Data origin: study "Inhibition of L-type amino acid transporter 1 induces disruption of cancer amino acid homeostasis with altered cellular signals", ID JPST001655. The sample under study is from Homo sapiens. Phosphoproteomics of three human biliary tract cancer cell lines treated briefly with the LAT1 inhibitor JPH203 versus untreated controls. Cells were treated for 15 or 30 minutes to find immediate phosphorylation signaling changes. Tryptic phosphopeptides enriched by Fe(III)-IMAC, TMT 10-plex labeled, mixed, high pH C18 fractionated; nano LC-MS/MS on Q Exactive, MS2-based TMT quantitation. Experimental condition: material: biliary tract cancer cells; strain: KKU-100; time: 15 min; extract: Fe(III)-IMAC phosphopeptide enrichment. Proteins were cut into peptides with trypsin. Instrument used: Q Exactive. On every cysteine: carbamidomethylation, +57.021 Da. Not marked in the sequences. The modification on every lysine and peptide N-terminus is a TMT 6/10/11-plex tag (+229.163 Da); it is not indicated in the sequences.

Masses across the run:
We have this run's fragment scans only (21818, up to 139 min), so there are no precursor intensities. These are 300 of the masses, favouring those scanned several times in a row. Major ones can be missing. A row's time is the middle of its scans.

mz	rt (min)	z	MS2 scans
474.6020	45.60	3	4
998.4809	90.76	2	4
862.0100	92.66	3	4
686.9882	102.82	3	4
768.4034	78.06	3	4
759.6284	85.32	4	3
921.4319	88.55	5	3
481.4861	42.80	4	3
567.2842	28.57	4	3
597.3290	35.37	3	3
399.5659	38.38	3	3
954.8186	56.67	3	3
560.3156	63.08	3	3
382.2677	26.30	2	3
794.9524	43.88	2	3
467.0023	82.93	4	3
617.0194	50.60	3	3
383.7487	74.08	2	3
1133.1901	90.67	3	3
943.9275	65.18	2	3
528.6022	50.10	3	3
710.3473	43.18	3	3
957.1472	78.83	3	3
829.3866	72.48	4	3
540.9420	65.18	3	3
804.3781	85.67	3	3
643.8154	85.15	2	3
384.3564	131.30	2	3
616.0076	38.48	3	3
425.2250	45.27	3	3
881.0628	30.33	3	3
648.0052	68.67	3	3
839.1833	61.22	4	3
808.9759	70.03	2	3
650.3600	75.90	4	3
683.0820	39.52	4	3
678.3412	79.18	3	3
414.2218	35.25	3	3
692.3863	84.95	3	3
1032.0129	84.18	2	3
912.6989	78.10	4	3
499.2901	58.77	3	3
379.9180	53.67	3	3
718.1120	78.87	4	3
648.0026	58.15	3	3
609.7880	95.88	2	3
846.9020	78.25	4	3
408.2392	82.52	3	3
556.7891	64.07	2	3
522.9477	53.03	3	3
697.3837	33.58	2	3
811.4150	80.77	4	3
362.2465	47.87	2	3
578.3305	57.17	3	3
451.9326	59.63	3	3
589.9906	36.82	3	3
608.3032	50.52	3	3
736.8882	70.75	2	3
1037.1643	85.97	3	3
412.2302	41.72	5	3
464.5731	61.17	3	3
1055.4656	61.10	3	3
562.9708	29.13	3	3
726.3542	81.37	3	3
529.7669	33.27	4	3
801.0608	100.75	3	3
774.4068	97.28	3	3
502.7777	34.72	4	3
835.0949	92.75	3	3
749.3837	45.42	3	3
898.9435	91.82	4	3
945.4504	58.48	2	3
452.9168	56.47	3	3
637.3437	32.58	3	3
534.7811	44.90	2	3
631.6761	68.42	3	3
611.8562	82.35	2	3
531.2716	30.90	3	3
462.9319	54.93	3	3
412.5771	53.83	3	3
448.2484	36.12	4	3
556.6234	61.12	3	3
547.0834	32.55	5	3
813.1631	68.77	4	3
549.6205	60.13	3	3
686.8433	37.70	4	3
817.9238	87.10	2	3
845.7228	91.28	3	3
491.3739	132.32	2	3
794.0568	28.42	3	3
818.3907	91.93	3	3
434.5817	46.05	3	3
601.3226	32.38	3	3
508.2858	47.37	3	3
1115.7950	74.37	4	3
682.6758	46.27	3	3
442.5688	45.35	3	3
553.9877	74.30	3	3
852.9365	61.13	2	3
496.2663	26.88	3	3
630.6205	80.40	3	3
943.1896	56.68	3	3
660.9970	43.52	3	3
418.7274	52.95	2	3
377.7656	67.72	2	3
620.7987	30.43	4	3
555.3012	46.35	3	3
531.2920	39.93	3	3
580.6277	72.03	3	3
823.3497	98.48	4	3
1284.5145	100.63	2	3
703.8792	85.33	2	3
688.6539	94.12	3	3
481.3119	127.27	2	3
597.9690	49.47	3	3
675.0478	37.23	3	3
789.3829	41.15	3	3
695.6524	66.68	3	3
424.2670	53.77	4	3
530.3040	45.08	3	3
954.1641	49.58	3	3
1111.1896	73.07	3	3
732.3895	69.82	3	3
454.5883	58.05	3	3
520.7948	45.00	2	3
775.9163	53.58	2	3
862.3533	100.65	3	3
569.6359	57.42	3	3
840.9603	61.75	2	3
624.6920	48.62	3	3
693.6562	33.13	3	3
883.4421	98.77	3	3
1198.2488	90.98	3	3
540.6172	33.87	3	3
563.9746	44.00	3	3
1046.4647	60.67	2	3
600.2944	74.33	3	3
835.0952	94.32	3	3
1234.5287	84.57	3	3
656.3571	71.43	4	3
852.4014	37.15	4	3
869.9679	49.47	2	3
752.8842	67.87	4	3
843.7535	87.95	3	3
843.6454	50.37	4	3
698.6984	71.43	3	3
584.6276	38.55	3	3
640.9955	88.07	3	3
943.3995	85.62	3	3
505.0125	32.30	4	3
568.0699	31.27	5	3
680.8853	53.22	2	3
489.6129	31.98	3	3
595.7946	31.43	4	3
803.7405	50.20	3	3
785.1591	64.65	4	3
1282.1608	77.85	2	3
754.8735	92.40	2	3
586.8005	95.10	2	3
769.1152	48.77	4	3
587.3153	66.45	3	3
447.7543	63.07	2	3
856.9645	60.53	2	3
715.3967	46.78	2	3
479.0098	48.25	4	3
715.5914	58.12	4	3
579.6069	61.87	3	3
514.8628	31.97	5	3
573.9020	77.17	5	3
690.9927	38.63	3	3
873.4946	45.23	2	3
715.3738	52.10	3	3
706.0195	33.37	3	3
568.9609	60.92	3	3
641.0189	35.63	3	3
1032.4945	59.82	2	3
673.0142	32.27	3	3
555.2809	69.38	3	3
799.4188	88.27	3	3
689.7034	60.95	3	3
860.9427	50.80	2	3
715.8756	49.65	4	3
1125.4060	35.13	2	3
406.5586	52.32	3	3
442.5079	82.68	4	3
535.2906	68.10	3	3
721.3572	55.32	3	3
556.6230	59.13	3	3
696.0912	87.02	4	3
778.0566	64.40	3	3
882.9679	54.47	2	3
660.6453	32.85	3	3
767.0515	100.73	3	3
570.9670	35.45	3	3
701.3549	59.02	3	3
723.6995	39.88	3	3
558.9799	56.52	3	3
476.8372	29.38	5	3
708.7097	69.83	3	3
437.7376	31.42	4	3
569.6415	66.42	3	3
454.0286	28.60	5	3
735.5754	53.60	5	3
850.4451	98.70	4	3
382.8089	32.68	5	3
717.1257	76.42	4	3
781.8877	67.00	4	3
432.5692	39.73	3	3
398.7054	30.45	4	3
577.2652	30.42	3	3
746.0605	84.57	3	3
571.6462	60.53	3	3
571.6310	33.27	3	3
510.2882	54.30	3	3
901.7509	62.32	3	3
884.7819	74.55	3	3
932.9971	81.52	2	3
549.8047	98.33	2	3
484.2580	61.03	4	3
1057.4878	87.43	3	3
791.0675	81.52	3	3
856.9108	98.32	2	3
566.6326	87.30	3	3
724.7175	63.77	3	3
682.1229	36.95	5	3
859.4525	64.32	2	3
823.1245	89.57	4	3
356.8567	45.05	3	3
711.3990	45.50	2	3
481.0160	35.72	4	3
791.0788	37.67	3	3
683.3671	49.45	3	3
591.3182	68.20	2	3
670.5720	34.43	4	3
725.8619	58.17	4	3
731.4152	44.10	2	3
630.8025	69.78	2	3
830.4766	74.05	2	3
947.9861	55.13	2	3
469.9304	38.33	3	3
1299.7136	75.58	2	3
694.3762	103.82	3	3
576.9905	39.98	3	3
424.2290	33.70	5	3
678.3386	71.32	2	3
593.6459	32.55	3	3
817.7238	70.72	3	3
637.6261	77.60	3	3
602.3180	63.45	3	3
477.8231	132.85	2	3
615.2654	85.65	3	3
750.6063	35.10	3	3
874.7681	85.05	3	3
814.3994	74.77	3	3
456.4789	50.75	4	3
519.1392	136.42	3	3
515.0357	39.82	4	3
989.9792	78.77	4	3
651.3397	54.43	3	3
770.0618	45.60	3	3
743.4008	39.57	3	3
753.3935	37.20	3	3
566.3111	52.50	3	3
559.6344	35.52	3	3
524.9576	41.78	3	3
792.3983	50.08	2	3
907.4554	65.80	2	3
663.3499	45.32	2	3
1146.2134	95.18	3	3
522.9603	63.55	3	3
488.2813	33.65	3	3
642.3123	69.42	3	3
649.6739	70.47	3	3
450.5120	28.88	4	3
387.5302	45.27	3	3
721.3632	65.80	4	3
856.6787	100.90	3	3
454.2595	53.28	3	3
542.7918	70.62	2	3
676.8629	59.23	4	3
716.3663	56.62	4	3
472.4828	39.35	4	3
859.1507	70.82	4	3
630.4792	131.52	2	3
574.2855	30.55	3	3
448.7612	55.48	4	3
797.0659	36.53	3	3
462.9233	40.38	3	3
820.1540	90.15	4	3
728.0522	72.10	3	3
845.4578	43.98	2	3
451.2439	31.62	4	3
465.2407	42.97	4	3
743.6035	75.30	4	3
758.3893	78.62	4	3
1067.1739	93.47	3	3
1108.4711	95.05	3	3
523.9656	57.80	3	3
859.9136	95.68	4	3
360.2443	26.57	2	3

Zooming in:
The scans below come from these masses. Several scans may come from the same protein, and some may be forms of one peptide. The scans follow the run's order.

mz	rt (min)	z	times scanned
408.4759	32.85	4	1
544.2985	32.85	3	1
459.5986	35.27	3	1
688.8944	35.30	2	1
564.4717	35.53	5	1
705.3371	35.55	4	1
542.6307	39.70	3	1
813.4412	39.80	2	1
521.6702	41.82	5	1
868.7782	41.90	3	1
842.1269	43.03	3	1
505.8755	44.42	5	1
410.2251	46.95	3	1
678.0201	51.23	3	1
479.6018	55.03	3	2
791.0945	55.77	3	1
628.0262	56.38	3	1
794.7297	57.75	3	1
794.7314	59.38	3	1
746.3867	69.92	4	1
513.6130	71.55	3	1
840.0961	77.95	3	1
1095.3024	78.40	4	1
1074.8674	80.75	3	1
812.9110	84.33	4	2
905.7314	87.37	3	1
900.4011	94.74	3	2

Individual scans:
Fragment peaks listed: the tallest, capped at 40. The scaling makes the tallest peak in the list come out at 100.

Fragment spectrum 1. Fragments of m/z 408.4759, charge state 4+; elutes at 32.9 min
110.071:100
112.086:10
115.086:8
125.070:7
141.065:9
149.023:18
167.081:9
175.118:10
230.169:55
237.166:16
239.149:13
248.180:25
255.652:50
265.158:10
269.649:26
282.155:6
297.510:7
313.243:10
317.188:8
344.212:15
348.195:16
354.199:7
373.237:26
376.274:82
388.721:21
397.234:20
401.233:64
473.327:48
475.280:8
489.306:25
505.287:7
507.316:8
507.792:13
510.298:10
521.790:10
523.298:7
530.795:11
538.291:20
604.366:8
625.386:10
Peptide: GGGHVRPST(+79.97)PK
Reliability: favoured, 75%
Runners-up: GGGHVRPS(+79.97)TPK (outside chance, 25%)
The site of the modification is ambiguous.
Peak assignments under the best match:
immonium H: 110.071
y1: 376.274
b3: 401.233
tag ion: 230.169
y2: 473.327
b4^2+: 269.649
a3: 373.237
b6-17^2+: 388.721
b6^2+: 397.234
b4: 538.291
y2^2+: 237.166
b2: 344.212
b9-98^2+: 530.795
b6^3+: 265.158
immonium R-17: 112.086
a4: 510.298
b7^3+: 297.510

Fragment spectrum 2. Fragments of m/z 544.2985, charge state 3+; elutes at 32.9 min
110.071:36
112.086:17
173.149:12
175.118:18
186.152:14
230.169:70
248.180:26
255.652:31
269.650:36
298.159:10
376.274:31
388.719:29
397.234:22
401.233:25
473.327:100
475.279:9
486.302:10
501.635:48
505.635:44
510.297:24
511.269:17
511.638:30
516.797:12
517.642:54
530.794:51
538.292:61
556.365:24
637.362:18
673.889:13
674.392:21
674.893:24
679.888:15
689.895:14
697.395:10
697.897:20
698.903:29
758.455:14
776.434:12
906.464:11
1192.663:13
Peptide: GGGHVRPST(+79.97)PK
Reliability: secure, 98%
Peak assignments:
y2: 473.327
tag ion: 230.169
b4: 538.292
b9-98^2+: 530.794
b4^2+: 269.650
immonium H: 110.071
y1: 376.274
parent-98^3+: 511.638
b6-17^2+: 388.719
b3: 401.233
y3-98: 556.365
a4: 510.297
b6^2+: 397.234
b5: 637.362
immonium R-17: 112.086
b6-17: 776.434

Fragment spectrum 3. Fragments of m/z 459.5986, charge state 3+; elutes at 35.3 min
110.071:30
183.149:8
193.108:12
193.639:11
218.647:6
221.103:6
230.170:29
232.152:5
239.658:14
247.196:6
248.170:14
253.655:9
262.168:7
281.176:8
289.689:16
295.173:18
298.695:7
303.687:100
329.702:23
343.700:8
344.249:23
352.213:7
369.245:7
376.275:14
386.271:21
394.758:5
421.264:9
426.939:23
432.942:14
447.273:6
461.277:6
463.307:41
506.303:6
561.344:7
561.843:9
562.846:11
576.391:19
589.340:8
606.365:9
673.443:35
Peptide: RHT(+79.97)PLSK
Reliability: secure, 99%
Peak assignments:
b3-98^2+: 303.687
y2: 463.307
y4: 673.443
immonium H: 110.071
tag ion: 230.170
parent-98^3+: 426.939
b1: 386.271
y3: 576.391
y1: 376.275
b1^2+: 193.639
b3-98: 606.365
b2-17^2+: 253.655
b4-98^2+: 352.213
b2^2+: 262.168
y6-98^2+: 447.273
b2-17: 506.303

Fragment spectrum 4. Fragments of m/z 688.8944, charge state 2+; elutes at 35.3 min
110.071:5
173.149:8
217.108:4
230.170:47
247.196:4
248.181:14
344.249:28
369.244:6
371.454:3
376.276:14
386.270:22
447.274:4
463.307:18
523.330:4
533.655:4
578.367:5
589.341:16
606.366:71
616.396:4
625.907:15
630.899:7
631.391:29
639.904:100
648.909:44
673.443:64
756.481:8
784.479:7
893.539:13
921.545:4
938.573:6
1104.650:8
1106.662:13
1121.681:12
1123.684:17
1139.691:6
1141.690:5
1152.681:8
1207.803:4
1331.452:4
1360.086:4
Same neutral mass as scan 3, at another charge and at about the same time. Recurring here: that scan's b1, y1, y2 and y4.
Peptide: RHT(+79.97)PLSK
Reliability: secure, 99%
Peak assignments:
parent-98^2+: 639.904
b3-98: 606.366
y4: 673.443
tag ion: 230.170
b1: 386.270
y2: 463.307
y1: 376.276
y6-98: 893.539
y5-98: 756.481
immonium H: 110.071
y6-98^2+: 447.274
b2: 523.330

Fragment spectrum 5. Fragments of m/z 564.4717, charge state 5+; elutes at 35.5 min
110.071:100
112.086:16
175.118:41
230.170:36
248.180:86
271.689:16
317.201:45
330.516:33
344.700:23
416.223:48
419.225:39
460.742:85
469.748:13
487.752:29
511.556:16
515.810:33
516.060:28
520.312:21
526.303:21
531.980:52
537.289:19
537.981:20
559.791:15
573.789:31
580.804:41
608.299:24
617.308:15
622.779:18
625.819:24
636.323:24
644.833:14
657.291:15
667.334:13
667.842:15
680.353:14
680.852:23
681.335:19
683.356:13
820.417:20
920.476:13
Peptide: TSNRYS(+79.97)PESQAQSVHHQRPGSR
Reliability: favoured, 80%
Runners-up: T(+79.97)SNRYSPESQAQSVHHQRPGSR (outside chance, 10%)
The site of the modification is ambiguous.
Peak assignments under the best match:
immonium H: 110.071
b6-98^2+: 460.742
y4: 416.223
y1: 175.118
y10^2+: 580.804
y7^2+: 419.225
tag ion: 230.170
b8-98^2+: 573.789
y8^2+: 487.752
y11-17^2+: 636.323
b4^2+: 344.700
y12^2+ 13C: 680.852
y7-17: 820.417
b10-98^2+: 681.335
y9^2+: 537.289
b8^2+: 622.779
immonium R-17: 112.086
b9-98^2+: 617.308
b9-18^2+: 657.291
y11^2+: 644.833
y12^2+: 680.353
b6-98: 920.476
y6-17: 683.356

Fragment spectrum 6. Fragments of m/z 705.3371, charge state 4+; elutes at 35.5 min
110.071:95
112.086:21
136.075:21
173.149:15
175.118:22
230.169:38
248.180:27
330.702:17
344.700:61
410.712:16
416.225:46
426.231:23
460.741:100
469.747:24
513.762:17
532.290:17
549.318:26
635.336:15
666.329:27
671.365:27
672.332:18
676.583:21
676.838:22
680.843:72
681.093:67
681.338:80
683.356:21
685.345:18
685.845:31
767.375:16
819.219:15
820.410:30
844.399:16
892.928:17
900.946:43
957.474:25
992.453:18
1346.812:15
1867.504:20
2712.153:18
Peptide: TSNRYS(+79.97)PESQAQSVHHQRPGSR
Reliability: probable, 85%
Peak assignments:
b6-98^2+: 460.741
immonium H: 110.071
b10-98^2+: 681.338
parent-98^4+: 680.843
parent-98^4+ 13C: 681.093
b4^2+: 344.700
y4: 416.225
y16^2+: 900.946
tag ion: 230.169
y7-17: 820.410
b4-17: 671.365
y8-17: 957.474
b5^2+: 426.231
y1: 175.118
immonium Y: 136.075
y6-17: 683.356
immonium R-17: 112.086
b3: 532.290
y7-17^2+: 410.712

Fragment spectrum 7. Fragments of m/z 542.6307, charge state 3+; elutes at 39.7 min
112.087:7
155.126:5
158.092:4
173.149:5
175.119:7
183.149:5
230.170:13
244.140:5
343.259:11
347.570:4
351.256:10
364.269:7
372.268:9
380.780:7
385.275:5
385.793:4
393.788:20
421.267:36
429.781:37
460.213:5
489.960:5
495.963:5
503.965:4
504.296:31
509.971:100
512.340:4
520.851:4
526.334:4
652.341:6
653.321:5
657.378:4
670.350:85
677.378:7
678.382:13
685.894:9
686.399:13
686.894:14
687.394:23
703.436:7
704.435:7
Peptide: KRDPISES(+79.97)R
Reliability: favoured, 80%
Runners-up: KRDPIS(+79.97)ESR (outside chance, 20%)
The site of the modification is ambiguous.
Peak assignments under the best match:
parent-98^3+: 509.971
y6-98: 670.350
b3^2+: 429.781
b3-17^2+: 421.267
tag ion: 230.170
b2^2+: 372.268
immonium R-17: 112.087
y1: 175.119
y4-98: 460.213
y2-98: 244.140
b5-17^2+: 526.334
y1-17: 158.092

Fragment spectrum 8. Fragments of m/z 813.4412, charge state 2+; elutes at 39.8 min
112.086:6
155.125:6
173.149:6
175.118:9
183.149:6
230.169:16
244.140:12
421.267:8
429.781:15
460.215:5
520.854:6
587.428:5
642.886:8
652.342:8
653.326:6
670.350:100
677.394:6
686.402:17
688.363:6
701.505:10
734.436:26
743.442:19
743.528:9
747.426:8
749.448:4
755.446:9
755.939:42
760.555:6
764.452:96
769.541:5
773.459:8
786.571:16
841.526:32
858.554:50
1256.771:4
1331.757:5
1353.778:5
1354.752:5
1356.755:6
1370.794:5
Peptide: KRDPISES(+79.97)R
Reliability: secure, 98%
Peak assignments:
y6-98: 670.350
parent-98^2+: 764.452
b3: 858.554
b3-17: 841.526
tag ion: 230.169
y2-98: 244.140
b2: 743.528
y1: 175.118
b7^2+: 642.886
b8-98^2+: 677.394
immonium R-17: 112.086
b1: 587.428
b8-98: 1353.778
y4-98: 460.215

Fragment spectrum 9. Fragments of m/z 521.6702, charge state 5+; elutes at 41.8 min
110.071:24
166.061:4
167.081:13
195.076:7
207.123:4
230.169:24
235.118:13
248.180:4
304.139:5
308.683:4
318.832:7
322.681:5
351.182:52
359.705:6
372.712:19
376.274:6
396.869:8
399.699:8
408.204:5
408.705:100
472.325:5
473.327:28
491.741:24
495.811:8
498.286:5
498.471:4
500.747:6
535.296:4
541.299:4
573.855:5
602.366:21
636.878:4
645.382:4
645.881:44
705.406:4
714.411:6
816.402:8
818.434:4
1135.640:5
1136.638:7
Peptide: REEGDPS(+79.97)PHSGGVCKPK
Reliability: secure, 98%
Peak assignments:
b5^2+: 408.705
y8^2+: 645.881
y2: 473.327
tag ion: 230.169
immonium H: 110.071
b7-98^2+: 491.741
y7^2+: 602.366
PH internal: 235.118
b5-18^2+: 399.699
b5: 816.402
y4^2+: 495.811
y9^2+: 714.411
y1: 376.274
y6^2+: 573.855
b2-17: 498.286
b3^2+: 322.681
PH-28 internal: 207.123
y8-18^2+: 636.878
y9-18^2+: 705.406

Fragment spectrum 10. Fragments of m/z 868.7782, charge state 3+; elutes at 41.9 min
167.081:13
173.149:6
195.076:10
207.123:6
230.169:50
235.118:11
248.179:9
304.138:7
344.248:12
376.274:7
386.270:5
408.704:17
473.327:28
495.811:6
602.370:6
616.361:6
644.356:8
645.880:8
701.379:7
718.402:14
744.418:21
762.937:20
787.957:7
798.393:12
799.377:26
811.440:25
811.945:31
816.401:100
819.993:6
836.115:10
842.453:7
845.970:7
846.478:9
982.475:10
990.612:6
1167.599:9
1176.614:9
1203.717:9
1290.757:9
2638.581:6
Same neutral mass as scan 9, at another charge and at about the same time. Recurring here: scan 9's b5, b5^2+, y1, y2, y4^2+, y7^2+ and y8^2+.
Peptide: REEGDPS(+79.97)PHSGGVCKPK
Reliability: secure, 99%
Peak assignments:
b5: 816.401
tag ion: 230.169
y2: 473.327
b5-17: 799.377
y10^2+: 762.937
b5^2+: 408.704
b5-18: 798.393
PH internal: 235.118
parent-98^3+: 836.115
b7-98: 982.475
y12-98^2+ 13C: 846.478
y8: 1290.757
y7: 1203.717
b3: 644.356
y8^2+: 645.880
y1: 376.274
b4: 701.379
y12-98^2+: 845.970
y4: 990.612
a3: 616.361
PH-28 internal: 207.123
y7^2+: 602.370
y4^2+: 495.811
b1: 386.270

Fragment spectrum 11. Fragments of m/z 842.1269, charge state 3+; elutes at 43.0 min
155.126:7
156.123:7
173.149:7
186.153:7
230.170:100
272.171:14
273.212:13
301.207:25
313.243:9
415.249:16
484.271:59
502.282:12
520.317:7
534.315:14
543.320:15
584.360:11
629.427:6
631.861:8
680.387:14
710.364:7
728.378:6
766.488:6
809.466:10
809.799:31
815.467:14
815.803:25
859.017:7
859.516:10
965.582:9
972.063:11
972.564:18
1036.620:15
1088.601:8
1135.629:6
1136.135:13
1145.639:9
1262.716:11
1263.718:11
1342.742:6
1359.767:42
Peptide: ANS(+79.97)PEKPPEAGAAHKPR
Reliability: secure, 99%
Peak assignments:
tag ion: 230.170
b3-98: 484.271
y11: 1359.767
b1: 301.207
y14^2+ 13C: 972.564
b2: 415.249
y8: 1036.620
y2: 272.171
b6-98^2+: 534.315
y11^2+: 680.387
a1: 273.212
y10 13C: 1263.718
y10: 1262.716
y14^2+: 972.063
PEK internal: 584.360
y12^2+ 13C: 859.516
parent-98^3+: 809.466
y7: 965.582
y10^2+: 631.861
b5-98: 710.364
y12^2+: 859.017
y3: 629.427
y4: 766.488
y11-17: 1342.742

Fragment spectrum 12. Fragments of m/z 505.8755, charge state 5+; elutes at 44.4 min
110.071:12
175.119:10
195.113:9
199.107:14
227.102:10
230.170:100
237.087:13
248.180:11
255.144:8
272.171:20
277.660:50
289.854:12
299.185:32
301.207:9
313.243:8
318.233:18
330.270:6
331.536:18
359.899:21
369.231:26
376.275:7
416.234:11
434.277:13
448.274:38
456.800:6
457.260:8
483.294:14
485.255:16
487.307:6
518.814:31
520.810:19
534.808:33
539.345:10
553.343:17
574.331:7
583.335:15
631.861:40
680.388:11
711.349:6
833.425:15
Peptide: no reliable match

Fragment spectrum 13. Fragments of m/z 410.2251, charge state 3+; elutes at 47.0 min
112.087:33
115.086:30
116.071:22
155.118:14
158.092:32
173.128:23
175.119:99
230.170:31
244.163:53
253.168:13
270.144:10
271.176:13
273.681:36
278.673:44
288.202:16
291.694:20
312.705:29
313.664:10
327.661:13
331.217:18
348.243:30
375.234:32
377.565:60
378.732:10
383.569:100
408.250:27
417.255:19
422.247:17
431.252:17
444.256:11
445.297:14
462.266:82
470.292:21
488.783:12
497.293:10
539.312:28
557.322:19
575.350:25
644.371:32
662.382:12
Peptide: TRS(+79.97)LSSLR
Reliability: secure, 99%
Peak assignments:
y1: 175.119
y4: 462.266
parent-98^3+: 377.565
b2^2+: 244.163
b3-98^2+: 278.673
immonium R-17: 112.087
y1-17: 158.092
y6-98: 644.371
y3: 375.234
tag ion: 230.170
y5: 575.350
b2-17: 470.292
b1: 331.217
b6-98^2+: 422.247
y2: 288.202
b3^2+: 327.661
y2-17: 271.176
y4-18: 444.256
b5-98^2+: 378.732

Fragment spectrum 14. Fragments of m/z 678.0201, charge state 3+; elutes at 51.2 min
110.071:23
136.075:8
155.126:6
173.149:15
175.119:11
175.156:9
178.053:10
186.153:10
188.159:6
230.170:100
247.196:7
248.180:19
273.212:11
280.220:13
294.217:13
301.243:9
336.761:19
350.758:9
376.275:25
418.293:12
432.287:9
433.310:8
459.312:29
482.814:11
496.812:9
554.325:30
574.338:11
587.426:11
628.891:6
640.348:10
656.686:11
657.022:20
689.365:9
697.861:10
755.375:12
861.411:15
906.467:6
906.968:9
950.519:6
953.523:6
Peptide: KIYEDGDDDM(+15.99)K
Reliability: secure, 99%
Peak assignments:
tag ion: 230.170
b5^2+: 554.325
y2-64: 459.312
y1: 376.275
parent-64^3+ 13C: 657.022
y6-64: 861.411
b1^2+: 294.217
b9^2+: 755.375
y3-64: 574.338
b1: 587.426
parent-64^3+: 656.686
b7^2+: 640.348
b8^2+: 697.861
b3^2+: 432.287
b4^2+: 496.812
y4-64: 689.365
b2^2+: 350.758
immonium Y: 136.075

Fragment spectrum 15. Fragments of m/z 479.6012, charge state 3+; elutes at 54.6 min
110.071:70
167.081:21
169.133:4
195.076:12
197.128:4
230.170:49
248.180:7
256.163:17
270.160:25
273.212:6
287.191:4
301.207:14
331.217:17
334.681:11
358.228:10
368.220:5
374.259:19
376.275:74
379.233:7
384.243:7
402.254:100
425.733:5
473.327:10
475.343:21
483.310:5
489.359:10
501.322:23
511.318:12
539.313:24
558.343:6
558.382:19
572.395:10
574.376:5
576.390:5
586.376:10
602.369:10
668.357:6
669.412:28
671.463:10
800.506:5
Peptide: TAHEIS(+79.97)LK
Reliability: secure, 99%
Peak assignments:
b2: 402.254
y1: 376.275
immonium H: 110.071
tag ion: 230.170
b3^2+: 270.160
b3: 539.313
y3-98: 558.382
a2: 374.259
b1: 331.217
a3: 511.318
b4^2+: 334.681
y2: 489.359
y4-98: 671.463
b2-18: 384.243
b4: 668.357
y5-98: 800.506
b6-98^2+: 425.733

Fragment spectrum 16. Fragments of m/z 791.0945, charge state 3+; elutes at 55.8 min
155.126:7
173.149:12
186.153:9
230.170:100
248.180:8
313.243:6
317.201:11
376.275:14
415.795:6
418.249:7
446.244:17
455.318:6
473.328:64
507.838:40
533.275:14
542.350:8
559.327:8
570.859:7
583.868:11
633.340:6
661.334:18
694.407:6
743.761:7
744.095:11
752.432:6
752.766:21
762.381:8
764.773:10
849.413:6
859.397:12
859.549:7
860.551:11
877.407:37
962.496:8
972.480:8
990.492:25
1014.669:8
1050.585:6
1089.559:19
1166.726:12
Peptide: SESQESLVTS(+79.97)PSKPK
Reliability: secure, 98%
Peak assignments:
tag ion: 230.170
y2: 473.328
y5^2+: 507.838
b6: 877.407
b7: 990.492
b8: 1089.559
b4: 661.334
b2: 446.244
b3: 533.275
y1: 376.275
b6-18: 859.397
b1: 317.201
y6-98^2+: 542.350
y5: 1014.669
a7: 962.496
b7-18: 972.480
a2: 418.249
a4: 633.340
a6: 849.413
y3^2+: 415.795
y2-18: 455.318

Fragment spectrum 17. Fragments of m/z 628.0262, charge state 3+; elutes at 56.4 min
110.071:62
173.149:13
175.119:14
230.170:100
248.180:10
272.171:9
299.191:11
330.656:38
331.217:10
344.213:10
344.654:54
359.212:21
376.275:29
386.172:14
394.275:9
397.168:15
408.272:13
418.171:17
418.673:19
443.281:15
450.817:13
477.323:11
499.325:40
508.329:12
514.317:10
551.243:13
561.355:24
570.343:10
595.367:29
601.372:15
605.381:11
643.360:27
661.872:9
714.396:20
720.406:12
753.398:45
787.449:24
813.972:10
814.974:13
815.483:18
Peptide: EVKLS(+79.97)PEGQK
Reliability: secure, 99%
Peak assignments:
tag ion: 230.170
b5-98^2+: 499.325
y1: 376.275
parent-98^3+: 595.367
y5: 787.449
y3: 561.355
b1: 359.212
b3^2+: 408.272
a1: 331.217

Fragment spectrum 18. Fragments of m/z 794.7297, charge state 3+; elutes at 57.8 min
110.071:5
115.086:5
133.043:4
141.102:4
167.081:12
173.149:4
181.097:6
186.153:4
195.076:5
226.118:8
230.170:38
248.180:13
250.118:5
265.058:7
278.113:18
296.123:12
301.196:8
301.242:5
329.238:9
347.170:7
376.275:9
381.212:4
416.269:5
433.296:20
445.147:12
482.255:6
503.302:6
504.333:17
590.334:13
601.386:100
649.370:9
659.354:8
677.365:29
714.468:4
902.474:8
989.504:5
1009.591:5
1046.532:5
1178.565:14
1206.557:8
Peptide: VSSSSPQSGCPS(+79.97)PTIPAGK
Reliability: favoured, 75%
Runners-up: VSSSSPQSGCPSPT(+79.97)IPAGK (outside chance, 20%)
The site of the modification is ambiguous.
Peak assignments under the best match:
y4: 601.386
tag ion: 230.170
b5: 677.365
y2: 433.296
y3: 504.333
a10: 1178.565
b4: 590.334
y1: 376.275
b1: 329.238
a5: 649.370
b7: 902.474
b10: 1206.557
y4^2+: 301.196
PQ internal: 226.118
b5-18: 659.354
PS(+79.97) internal: 265.058
b3: 503.302
b9: 1046.532
b2: 416.269
a1: 301.242
b8: 989.504
immonium C(cam): 133.043
y5: 714.468

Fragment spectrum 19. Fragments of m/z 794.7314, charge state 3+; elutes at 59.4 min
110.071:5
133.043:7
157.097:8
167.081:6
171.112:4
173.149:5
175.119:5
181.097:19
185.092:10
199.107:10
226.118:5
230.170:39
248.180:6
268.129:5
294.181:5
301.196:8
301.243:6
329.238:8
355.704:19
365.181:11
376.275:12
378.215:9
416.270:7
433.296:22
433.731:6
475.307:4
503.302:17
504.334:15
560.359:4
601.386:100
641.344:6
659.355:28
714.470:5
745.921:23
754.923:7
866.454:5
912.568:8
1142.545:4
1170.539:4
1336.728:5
Peptide: VSSSS(+79.97)PQSGCPSPTIPAGK
Reliability: uncertain, 55%
Runners-up: VSSS(+79.97)SPQSGCPSPTIPAGK (outside chance, 25%); VSSSSPQSGCPS(+79.97)PTIPAGK (outside chance, 10%); VSSSSPQS(+79.97)GCPSPTIPAGK (outside chance, 5%)
The site of the modification is ambiguous.
Peak assignments under the best match:
y4: 601.386
tag ion: 230.170
b5-98: 659.355
y2: 433.296
PT-18 internal: 181.097
b3: 503.302
y3: 504.334
y1: 376.275
PS internal: 185.092
PT internal: 199.107
y7: 912.568
b1: 329.238
y4^2+: 301.196
PS-28 internal: 157.097
b2: 416.270
immonium C(cam): 133.043
a1: 301.243
PS-18 internal: 167.081
y5: 714.470
PQ internal: 226.118
a3: 475.307
PT-28 internal: 171.112

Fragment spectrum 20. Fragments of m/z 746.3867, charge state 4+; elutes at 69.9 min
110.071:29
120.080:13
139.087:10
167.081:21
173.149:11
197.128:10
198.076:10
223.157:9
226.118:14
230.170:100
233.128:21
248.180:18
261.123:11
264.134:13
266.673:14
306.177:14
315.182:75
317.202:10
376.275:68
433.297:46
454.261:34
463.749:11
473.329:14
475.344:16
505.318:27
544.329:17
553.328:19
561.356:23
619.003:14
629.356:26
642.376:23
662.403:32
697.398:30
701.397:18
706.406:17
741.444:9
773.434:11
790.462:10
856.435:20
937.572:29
Peptide: SHVSSEPY(+79.97)EPISPPQVPVVHEK via the M+2 peak
Reliability: uncertain, 50%
Runners-up: SHVSSEPYEPIS(+79.97)PPQVPVVHEK via the M+2 peak (outside chance, 35%)
The site of the modification is ambiguous.
Peak assignments under the best match:
tag ion: 230.170
y1: 376.275
b2: 454.261
y6: 937.572
immonium H: 110.071
y2: 505.318
y3: 642.376
b6: 856.435
b3: 553.328
b1: 317.202
y4: 741.444

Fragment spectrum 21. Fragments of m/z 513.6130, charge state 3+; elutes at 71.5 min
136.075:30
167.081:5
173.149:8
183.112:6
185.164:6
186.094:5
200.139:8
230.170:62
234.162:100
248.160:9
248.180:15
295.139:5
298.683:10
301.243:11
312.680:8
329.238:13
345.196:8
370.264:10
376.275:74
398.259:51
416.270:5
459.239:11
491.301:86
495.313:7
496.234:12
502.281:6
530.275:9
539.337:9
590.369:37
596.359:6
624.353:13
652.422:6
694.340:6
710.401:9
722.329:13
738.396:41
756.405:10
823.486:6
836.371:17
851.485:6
Peptide: VS(+79.97)PENLVDK
Reliability: secure, 99%
Peak assignments:
y2: 491.301
y1: 376.275
tag ion: 230.170
b2-98: 398.259
b5-98: 738.396
y3: 590.369
b5: 836.371
b1: 329.238
b4-98: 624.353
b4: 722.329
b2: 496.234
a1: 301.243
b3-98: 495.313
a4: 694.340
b6-98: 851.485

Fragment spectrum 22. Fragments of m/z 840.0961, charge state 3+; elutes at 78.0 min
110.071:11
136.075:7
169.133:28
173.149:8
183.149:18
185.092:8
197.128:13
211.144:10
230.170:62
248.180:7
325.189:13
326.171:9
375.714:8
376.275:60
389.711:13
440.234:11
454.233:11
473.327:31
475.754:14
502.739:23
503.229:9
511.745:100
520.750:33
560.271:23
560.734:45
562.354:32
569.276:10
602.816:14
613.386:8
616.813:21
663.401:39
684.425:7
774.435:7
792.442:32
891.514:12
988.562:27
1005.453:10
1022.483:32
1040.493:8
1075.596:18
Peptide: HRGS(+79.97)EEDPLLSPVETWK
Reliability: secure, 99%
Peak assignments:
b7-98^2+: 511.745
tag ion: 230.170
y1: 376.275
b7^2+: 560.734
y3: 663.401
b7-98: 1022.483
y2: 562.354
y4: 792.442
PV-28 internal: 169.133
y6: 988.562
b8-98^2+: 560.271
b9-98^2+: 616.813
PL-28 internal: 183.149
y7: 1075.596
b4-98^2+: 325.189
b5-98^2+: 389.711
PV internal: 197.128
y5: 891.514
immonium H: 110.071
b6-98^2+: 454.233
PL internal: 211.144
DPL internal: 326.171
SP internal: 185.092
y4-18: 774.435

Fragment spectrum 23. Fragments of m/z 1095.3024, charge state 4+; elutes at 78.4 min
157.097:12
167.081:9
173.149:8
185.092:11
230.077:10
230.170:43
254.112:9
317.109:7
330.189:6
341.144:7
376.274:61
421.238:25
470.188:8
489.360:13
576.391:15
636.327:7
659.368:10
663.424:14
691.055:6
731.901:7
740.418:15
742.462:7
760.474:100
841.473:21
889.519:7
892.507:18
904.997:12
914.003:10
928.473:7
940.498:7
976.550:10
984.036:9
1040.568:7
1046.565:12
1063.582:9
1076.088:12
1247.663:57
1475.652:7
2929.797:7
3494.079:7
Peptide: SEGRIS(+79.97)PKSDITDTGLAQS(+79.97)NNLQVPSSSEPSSLK via the M+1 peak
Reliability: uncertain, 45%
Runners-up: SEGRIS(+79.97)PKSDITDT(+79.97)GLAQSNNLQVPSSSEPSSLK via the M+1 peak (outside chance, 25%); SEGRIS(+79.97)PKS(+79.97)DITDTGLAQSNNLQVPSSSEPSSLK via the M+1 peak (outside chance, 10%)
The site of the modification is ambiguous.
Peak assignments under the best match:
y5: 760.474
y1: 376.274
y10: 1247.663
tag ion: 230.170
b6-98^2+: 421.238
b6-98: 841.473
y3: 576.391
y4: 663.424
y2: 489.360
y8-17: 1046.565
PS-28 internal: 157.097
PS internal: 185.092
y7: 976.550
b4: 659.368
b13-98^2+: 914.003
y8: 1063.582
PS-18 internal: 167.081
b9-18^2+: 731.901
y5-18: 742.462
y6: 889.519
b4^2+: 330.189

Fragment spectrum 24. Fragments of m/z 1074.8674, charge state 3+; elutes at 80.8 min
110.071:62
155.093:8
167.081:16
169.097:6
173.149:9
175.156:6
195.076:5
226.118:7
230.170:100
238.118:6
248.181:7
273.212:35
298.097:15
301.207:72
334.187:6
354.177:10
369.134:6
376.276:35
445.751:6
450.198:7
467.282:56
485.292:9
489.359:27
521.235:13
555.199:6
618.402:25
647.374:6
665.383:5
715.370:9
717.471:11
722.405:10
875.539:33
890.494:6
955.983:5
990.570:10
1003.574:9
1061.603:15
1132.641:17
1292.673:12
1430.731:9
Peptide: APSPT(+79.97)GPALISGAS(+79.97)PVHCAADGTVELK via the M+1 peak
Reliability: uncertain, 45%
Runners-up: APS(+79.97)PTGPALISGAS(+79.97)PVHCAADGTVELK via the M+1 peak (outside chance, 25%); APSPT(+79.97)GPALIS(+79.97)GASPVHCAADGTVELK via the M+1 peak (outside chance, 20%); APS(+79.97)PTGPALIS(+79.97)GASPVHCAADGTVELK via the M+1 peak (outside chance, 10%)
The site of the modification is ambiguous.
Peak assignments under the best match:
tag ion: 230.170
b1: 301.207
immonium H: 110.071
b3-18: 467.282
y1: 376.276
a1: 273.212
y6: 875.539
y2: 489.359
y3: 618.402
y9: 1132.641
y8: 1061.603
HC internal: 298.097
y10: 1292.673
y4: 717.471
b6-98: 722.405
y7: 990.570
b9-98: 1003.574
b3: 485.292
y11^2+: 715.370
GPA internal: 226.118
PA internal: 169.097
b8-98: 890.494
PVH internal: 334.187
HCA internal: 369.134
b5-98: 665.383

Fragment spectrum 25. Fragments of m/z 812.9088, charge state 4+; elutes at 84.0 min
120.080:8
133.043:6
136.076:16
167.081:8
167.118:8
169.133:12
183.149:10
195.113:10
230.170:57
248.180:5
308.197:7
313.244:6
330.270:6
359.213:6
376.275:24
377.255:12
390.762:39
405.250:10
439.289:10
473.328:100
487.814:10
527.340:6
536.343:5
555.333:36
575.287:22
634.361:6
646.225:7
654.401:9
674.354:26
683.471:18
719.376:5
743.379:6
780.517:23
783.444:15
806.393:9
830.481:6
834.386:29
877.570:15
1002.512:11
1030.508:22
Peptide: ESEVCPVPTNS(+79.97)PS(+79.97)PPPLPPPPPLPK
Reliability: favoured, 75%
Runners-up: ESEVCPVPT(+79.97)NS(+79.97)PSPPPLPPPPPLPK (outside chance, 15%); ESEVCPVPT(+79.97)NSPS(+79.97)PPPLPPPPPLPK (outside chance, 10%)
The site of the modification is ambiguous.
Peak assignments under the best match:
y2: 473.328
tag ion: 230.170
y5^2+: 390.762
b5: 834.386
b4: 674.354
y1: 376.275
y5: 780.517
b3: 575.287
b7: 1030.508
y4: 683.471
y6: 877.570
a7: 1002.512
PP internal: 195.113
y6^2+: 439.289
PPPL internal: 405.250
y7^2+: 487.814
a5: 806.393
PP-28 internal: 167.118
PPL internal: 308.197
immonium C(cam): 133.043
b1: 359.213
y8^2+: 536.343

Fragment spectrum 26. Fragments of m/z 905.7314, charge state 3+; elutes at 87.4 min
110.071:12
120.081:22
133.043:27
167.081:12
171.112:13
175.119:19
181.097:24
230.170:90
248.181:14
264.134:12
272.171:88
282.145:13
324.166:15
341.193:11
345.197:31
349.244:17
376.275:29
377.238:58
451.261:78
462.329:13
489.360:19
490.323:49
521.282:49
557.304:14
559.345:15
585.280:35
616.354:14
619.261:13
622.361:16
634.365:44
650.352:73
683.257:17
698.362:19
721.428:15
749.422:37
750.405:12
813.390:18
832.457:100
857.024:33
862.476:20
Peptide: FICVT(+79.97)PTTCSNTIDLPM(+15.99)S(+79.97)PR
Reliability: favoured, 80%
Runners-up: FICVTPTTCS(+79.97)NTIDLPM(+15.99)S(+79.97)PR (outside chance, 5%)
The site of the modification is ambiguous.
Peak assignments under the best match:
b5-98: 832.457
tag ion: 230.170
y2: 272.171
b3: 650.352
b1: 377.238
b2: 490.323
b4: 749.422
y5-98: 585.280
immonium C(cam): 133.043
immonium F: 120.081
y1: 175.119
y6-98: 698.362
y7-98: 813.390
y5: 683.257
a1: 349.244
a3: 622.361
a4: 721.428
y5-64: 619.261
a2: 462.329
y3-98: 341.193

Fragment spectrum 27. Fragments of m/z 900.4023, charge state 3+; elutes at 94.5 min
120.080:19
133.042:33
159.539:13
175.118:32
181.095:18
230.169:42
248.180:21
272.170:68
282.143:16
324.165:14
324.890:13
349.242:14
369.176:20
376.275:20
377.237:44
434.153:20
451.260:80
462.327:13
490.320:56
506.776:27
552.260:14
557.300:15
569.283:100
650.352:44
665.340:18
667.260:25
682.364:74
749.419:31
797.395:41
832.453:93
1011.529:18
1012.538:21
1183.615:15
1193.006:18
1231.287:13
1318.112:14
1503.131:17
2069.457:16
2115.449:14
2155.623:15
Peptide: FICVT(+79.97)PTTCSNTIDLPMS(+79.97)PR
Reliability: probable, 90%
Peak assignments:
y5-98: 569.283
b5-98: 832.453
y6-98: 682.364
y2: 272.170
b2: 490.320
b3: 650.352
b1: 377.237
tag ion: 230.169
y7-98: 797.395
immonium C(cam): 133.042
y1: 175.118
b4: 749.419
y5: 667.260
y9-98 13C: 1012.538
immonium F: 120.080
y9-98: 1011.529
a1: 349.242
a2: 462.327

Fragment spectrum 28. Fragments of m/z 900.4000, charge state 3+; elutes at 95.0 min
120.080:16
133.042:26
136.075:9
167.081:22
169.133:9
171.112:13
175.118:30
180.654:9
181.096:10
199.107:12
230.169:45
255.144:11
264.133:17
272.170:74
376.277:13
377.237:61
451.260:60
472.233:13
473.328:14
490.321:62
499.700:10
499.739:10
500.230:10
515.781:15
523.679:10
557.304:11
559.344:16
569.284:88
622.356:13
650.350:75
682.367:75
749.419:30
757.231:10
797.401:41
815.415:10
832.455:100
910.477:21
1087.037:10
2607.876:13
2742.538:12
Same precursor as scan 27. The peaks in common include scan 27's b1, b2, b3, b4, y1 and y2.
Peptide: FICVT(+79.97)PTTCSNTIDLPMS(+79.97)PR
Reliability: probable, 95%
Peak assignments:
b5-98: 832.455
y5-98: 569.284
y6-98: 682.367
b3: 650.350
y2: 272.170
b2: 490.321
b1: 377.237
tag ion: 230.169
y7-98: 797.401
b4: 749.419
y1: 175.118
immonium C(cam): 133.042
y8-98: 910.477
immonium F: 120.080
PT-28 internal: 171.112
a3: 622.356
y4-98: 472.233
PT internal: 199.107
y2-17: 255.144
PT-18 internal: 181.096

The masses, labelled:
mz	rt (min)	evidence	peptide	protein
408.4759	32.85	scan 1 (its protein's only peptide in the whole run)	GGGHVRPST(+79.97)PK (site uncertain)	PPP1R26 (rests on one peptide)
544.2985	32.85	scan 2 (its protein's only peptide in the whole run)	GGGHVRPST(+79.97)PK	PPP1R26 (rests on one peptide)
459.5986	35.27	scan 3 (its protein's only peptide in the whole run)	RHT(+79.97)PLSK	SUMO3 (or a close relative) (rests on one peptide)
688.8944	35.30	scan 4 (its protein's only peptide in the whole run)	RHT(+79.97)PLSK	SUMO3 (or a close relative) (rests on one peptide)
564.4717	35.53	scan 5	TSNRYS(+79.97)PESQAQSVHHQRPGSR (site uncertain)	NCOR1
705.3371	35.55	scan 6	TSNRYS(+79.97)PESQAQSVHHQRPGSR	NCOR1
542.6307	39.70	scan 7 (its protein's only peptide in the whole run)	KRDPISES(+79.97)R (site uncertain)	FZD6 (rests on one peptide)
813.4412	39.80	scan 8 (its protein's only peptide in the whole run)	KRDPISES(+79.97)R	FZD6 (rests on one peptide)
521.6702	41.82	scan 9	REEGDPS(+79.97)PHSGGVCKPK	NCOR1
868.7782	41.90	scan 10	REEGDPS(+79.97)PHSGGVCKPK	NCOR1
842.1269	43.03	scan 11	ANS(+79.97)PEKPPEAGAAHKPR	LRWD1
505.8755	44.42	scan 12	unknown	-
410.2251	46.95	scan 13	TRS(+79.97)LSSLR	FRYL
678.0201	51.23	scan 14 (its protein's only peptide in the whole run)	KIYEDGDDDM(+15.99)K	CACYBP (rests on one peptide)
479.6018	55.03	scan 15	TAHEIS(+79.97)LK	NCOR1
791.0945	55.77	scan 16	SESQESLVTS(+79.97)PSKPK	ASXL2
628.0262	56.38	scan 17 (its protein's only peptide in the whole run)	EVKLS(+79.97)PEGQK	TRIM5 (rests on one peptide)
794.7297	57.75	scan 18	VSSSSPQSGCPS(+79.97)PTIPAGK (site uncertain)	ASXL2
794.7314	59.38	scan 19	VSSSS(+79.97)PQSGCPSPTIPAGK (site uncertain)	ASXL2
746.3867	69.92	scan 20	SHVSSEPY(+79.97)EPISPPQVPVVHEK via the M+2 peak (site uncertain)	NCOR1
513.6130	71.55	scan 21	VS(+79.97)PENLVDK	NCOR1
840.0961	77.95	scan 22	HRGS(+79.97)EEDPLLSPVETWK	ARHGAP5
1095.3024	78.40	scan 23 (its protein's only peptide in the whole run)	SEGRIS(+79.97)PKSDITDTGLAQS(+79.97)NNLQVPSSSEPSSLK via the M+1 peak (only a guess)	FZD6, if the peptide is right (rests on one peptide)
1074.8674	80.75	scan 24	APSPT(+79.97)GPALISGAS(+79.97)PVHCAADGTVELK via the M+1 peak (site uncertain)	ASXL2
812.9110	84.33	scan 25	ESEVCPVPTNS(+79.97)PS(+79.97)PPPLPPPPPLPK (site uncertain)	ZBTB21
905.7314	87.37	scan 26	FICVT(+79.97)PTTCSNTIDLPM(+15.99)S(+79.97)PR (site uncertain)	STAT3
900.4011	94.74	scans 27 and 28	FICVT(+79.97)PTTCSNTIDLPMS(+79.97)PR	STAT3

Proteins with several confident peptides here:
- Scans 5, 6, 9, 10, 15, 20 and 21: 5 peptides of Nuclear receptor corepressor 1 (NCOR1, O75376). These scans cover residues 1237-1244, 2097-2127, 2140-2161 and 2309-2325 of its 2440 residues.
- Scans 16, 18, 19 and 24: 3 peptides of Putative Polycomb group protein ASXL2 (ASXL2, Q76L83). These scans cover residues 135-153, 515-529 and 832-858 of its 1435 residues.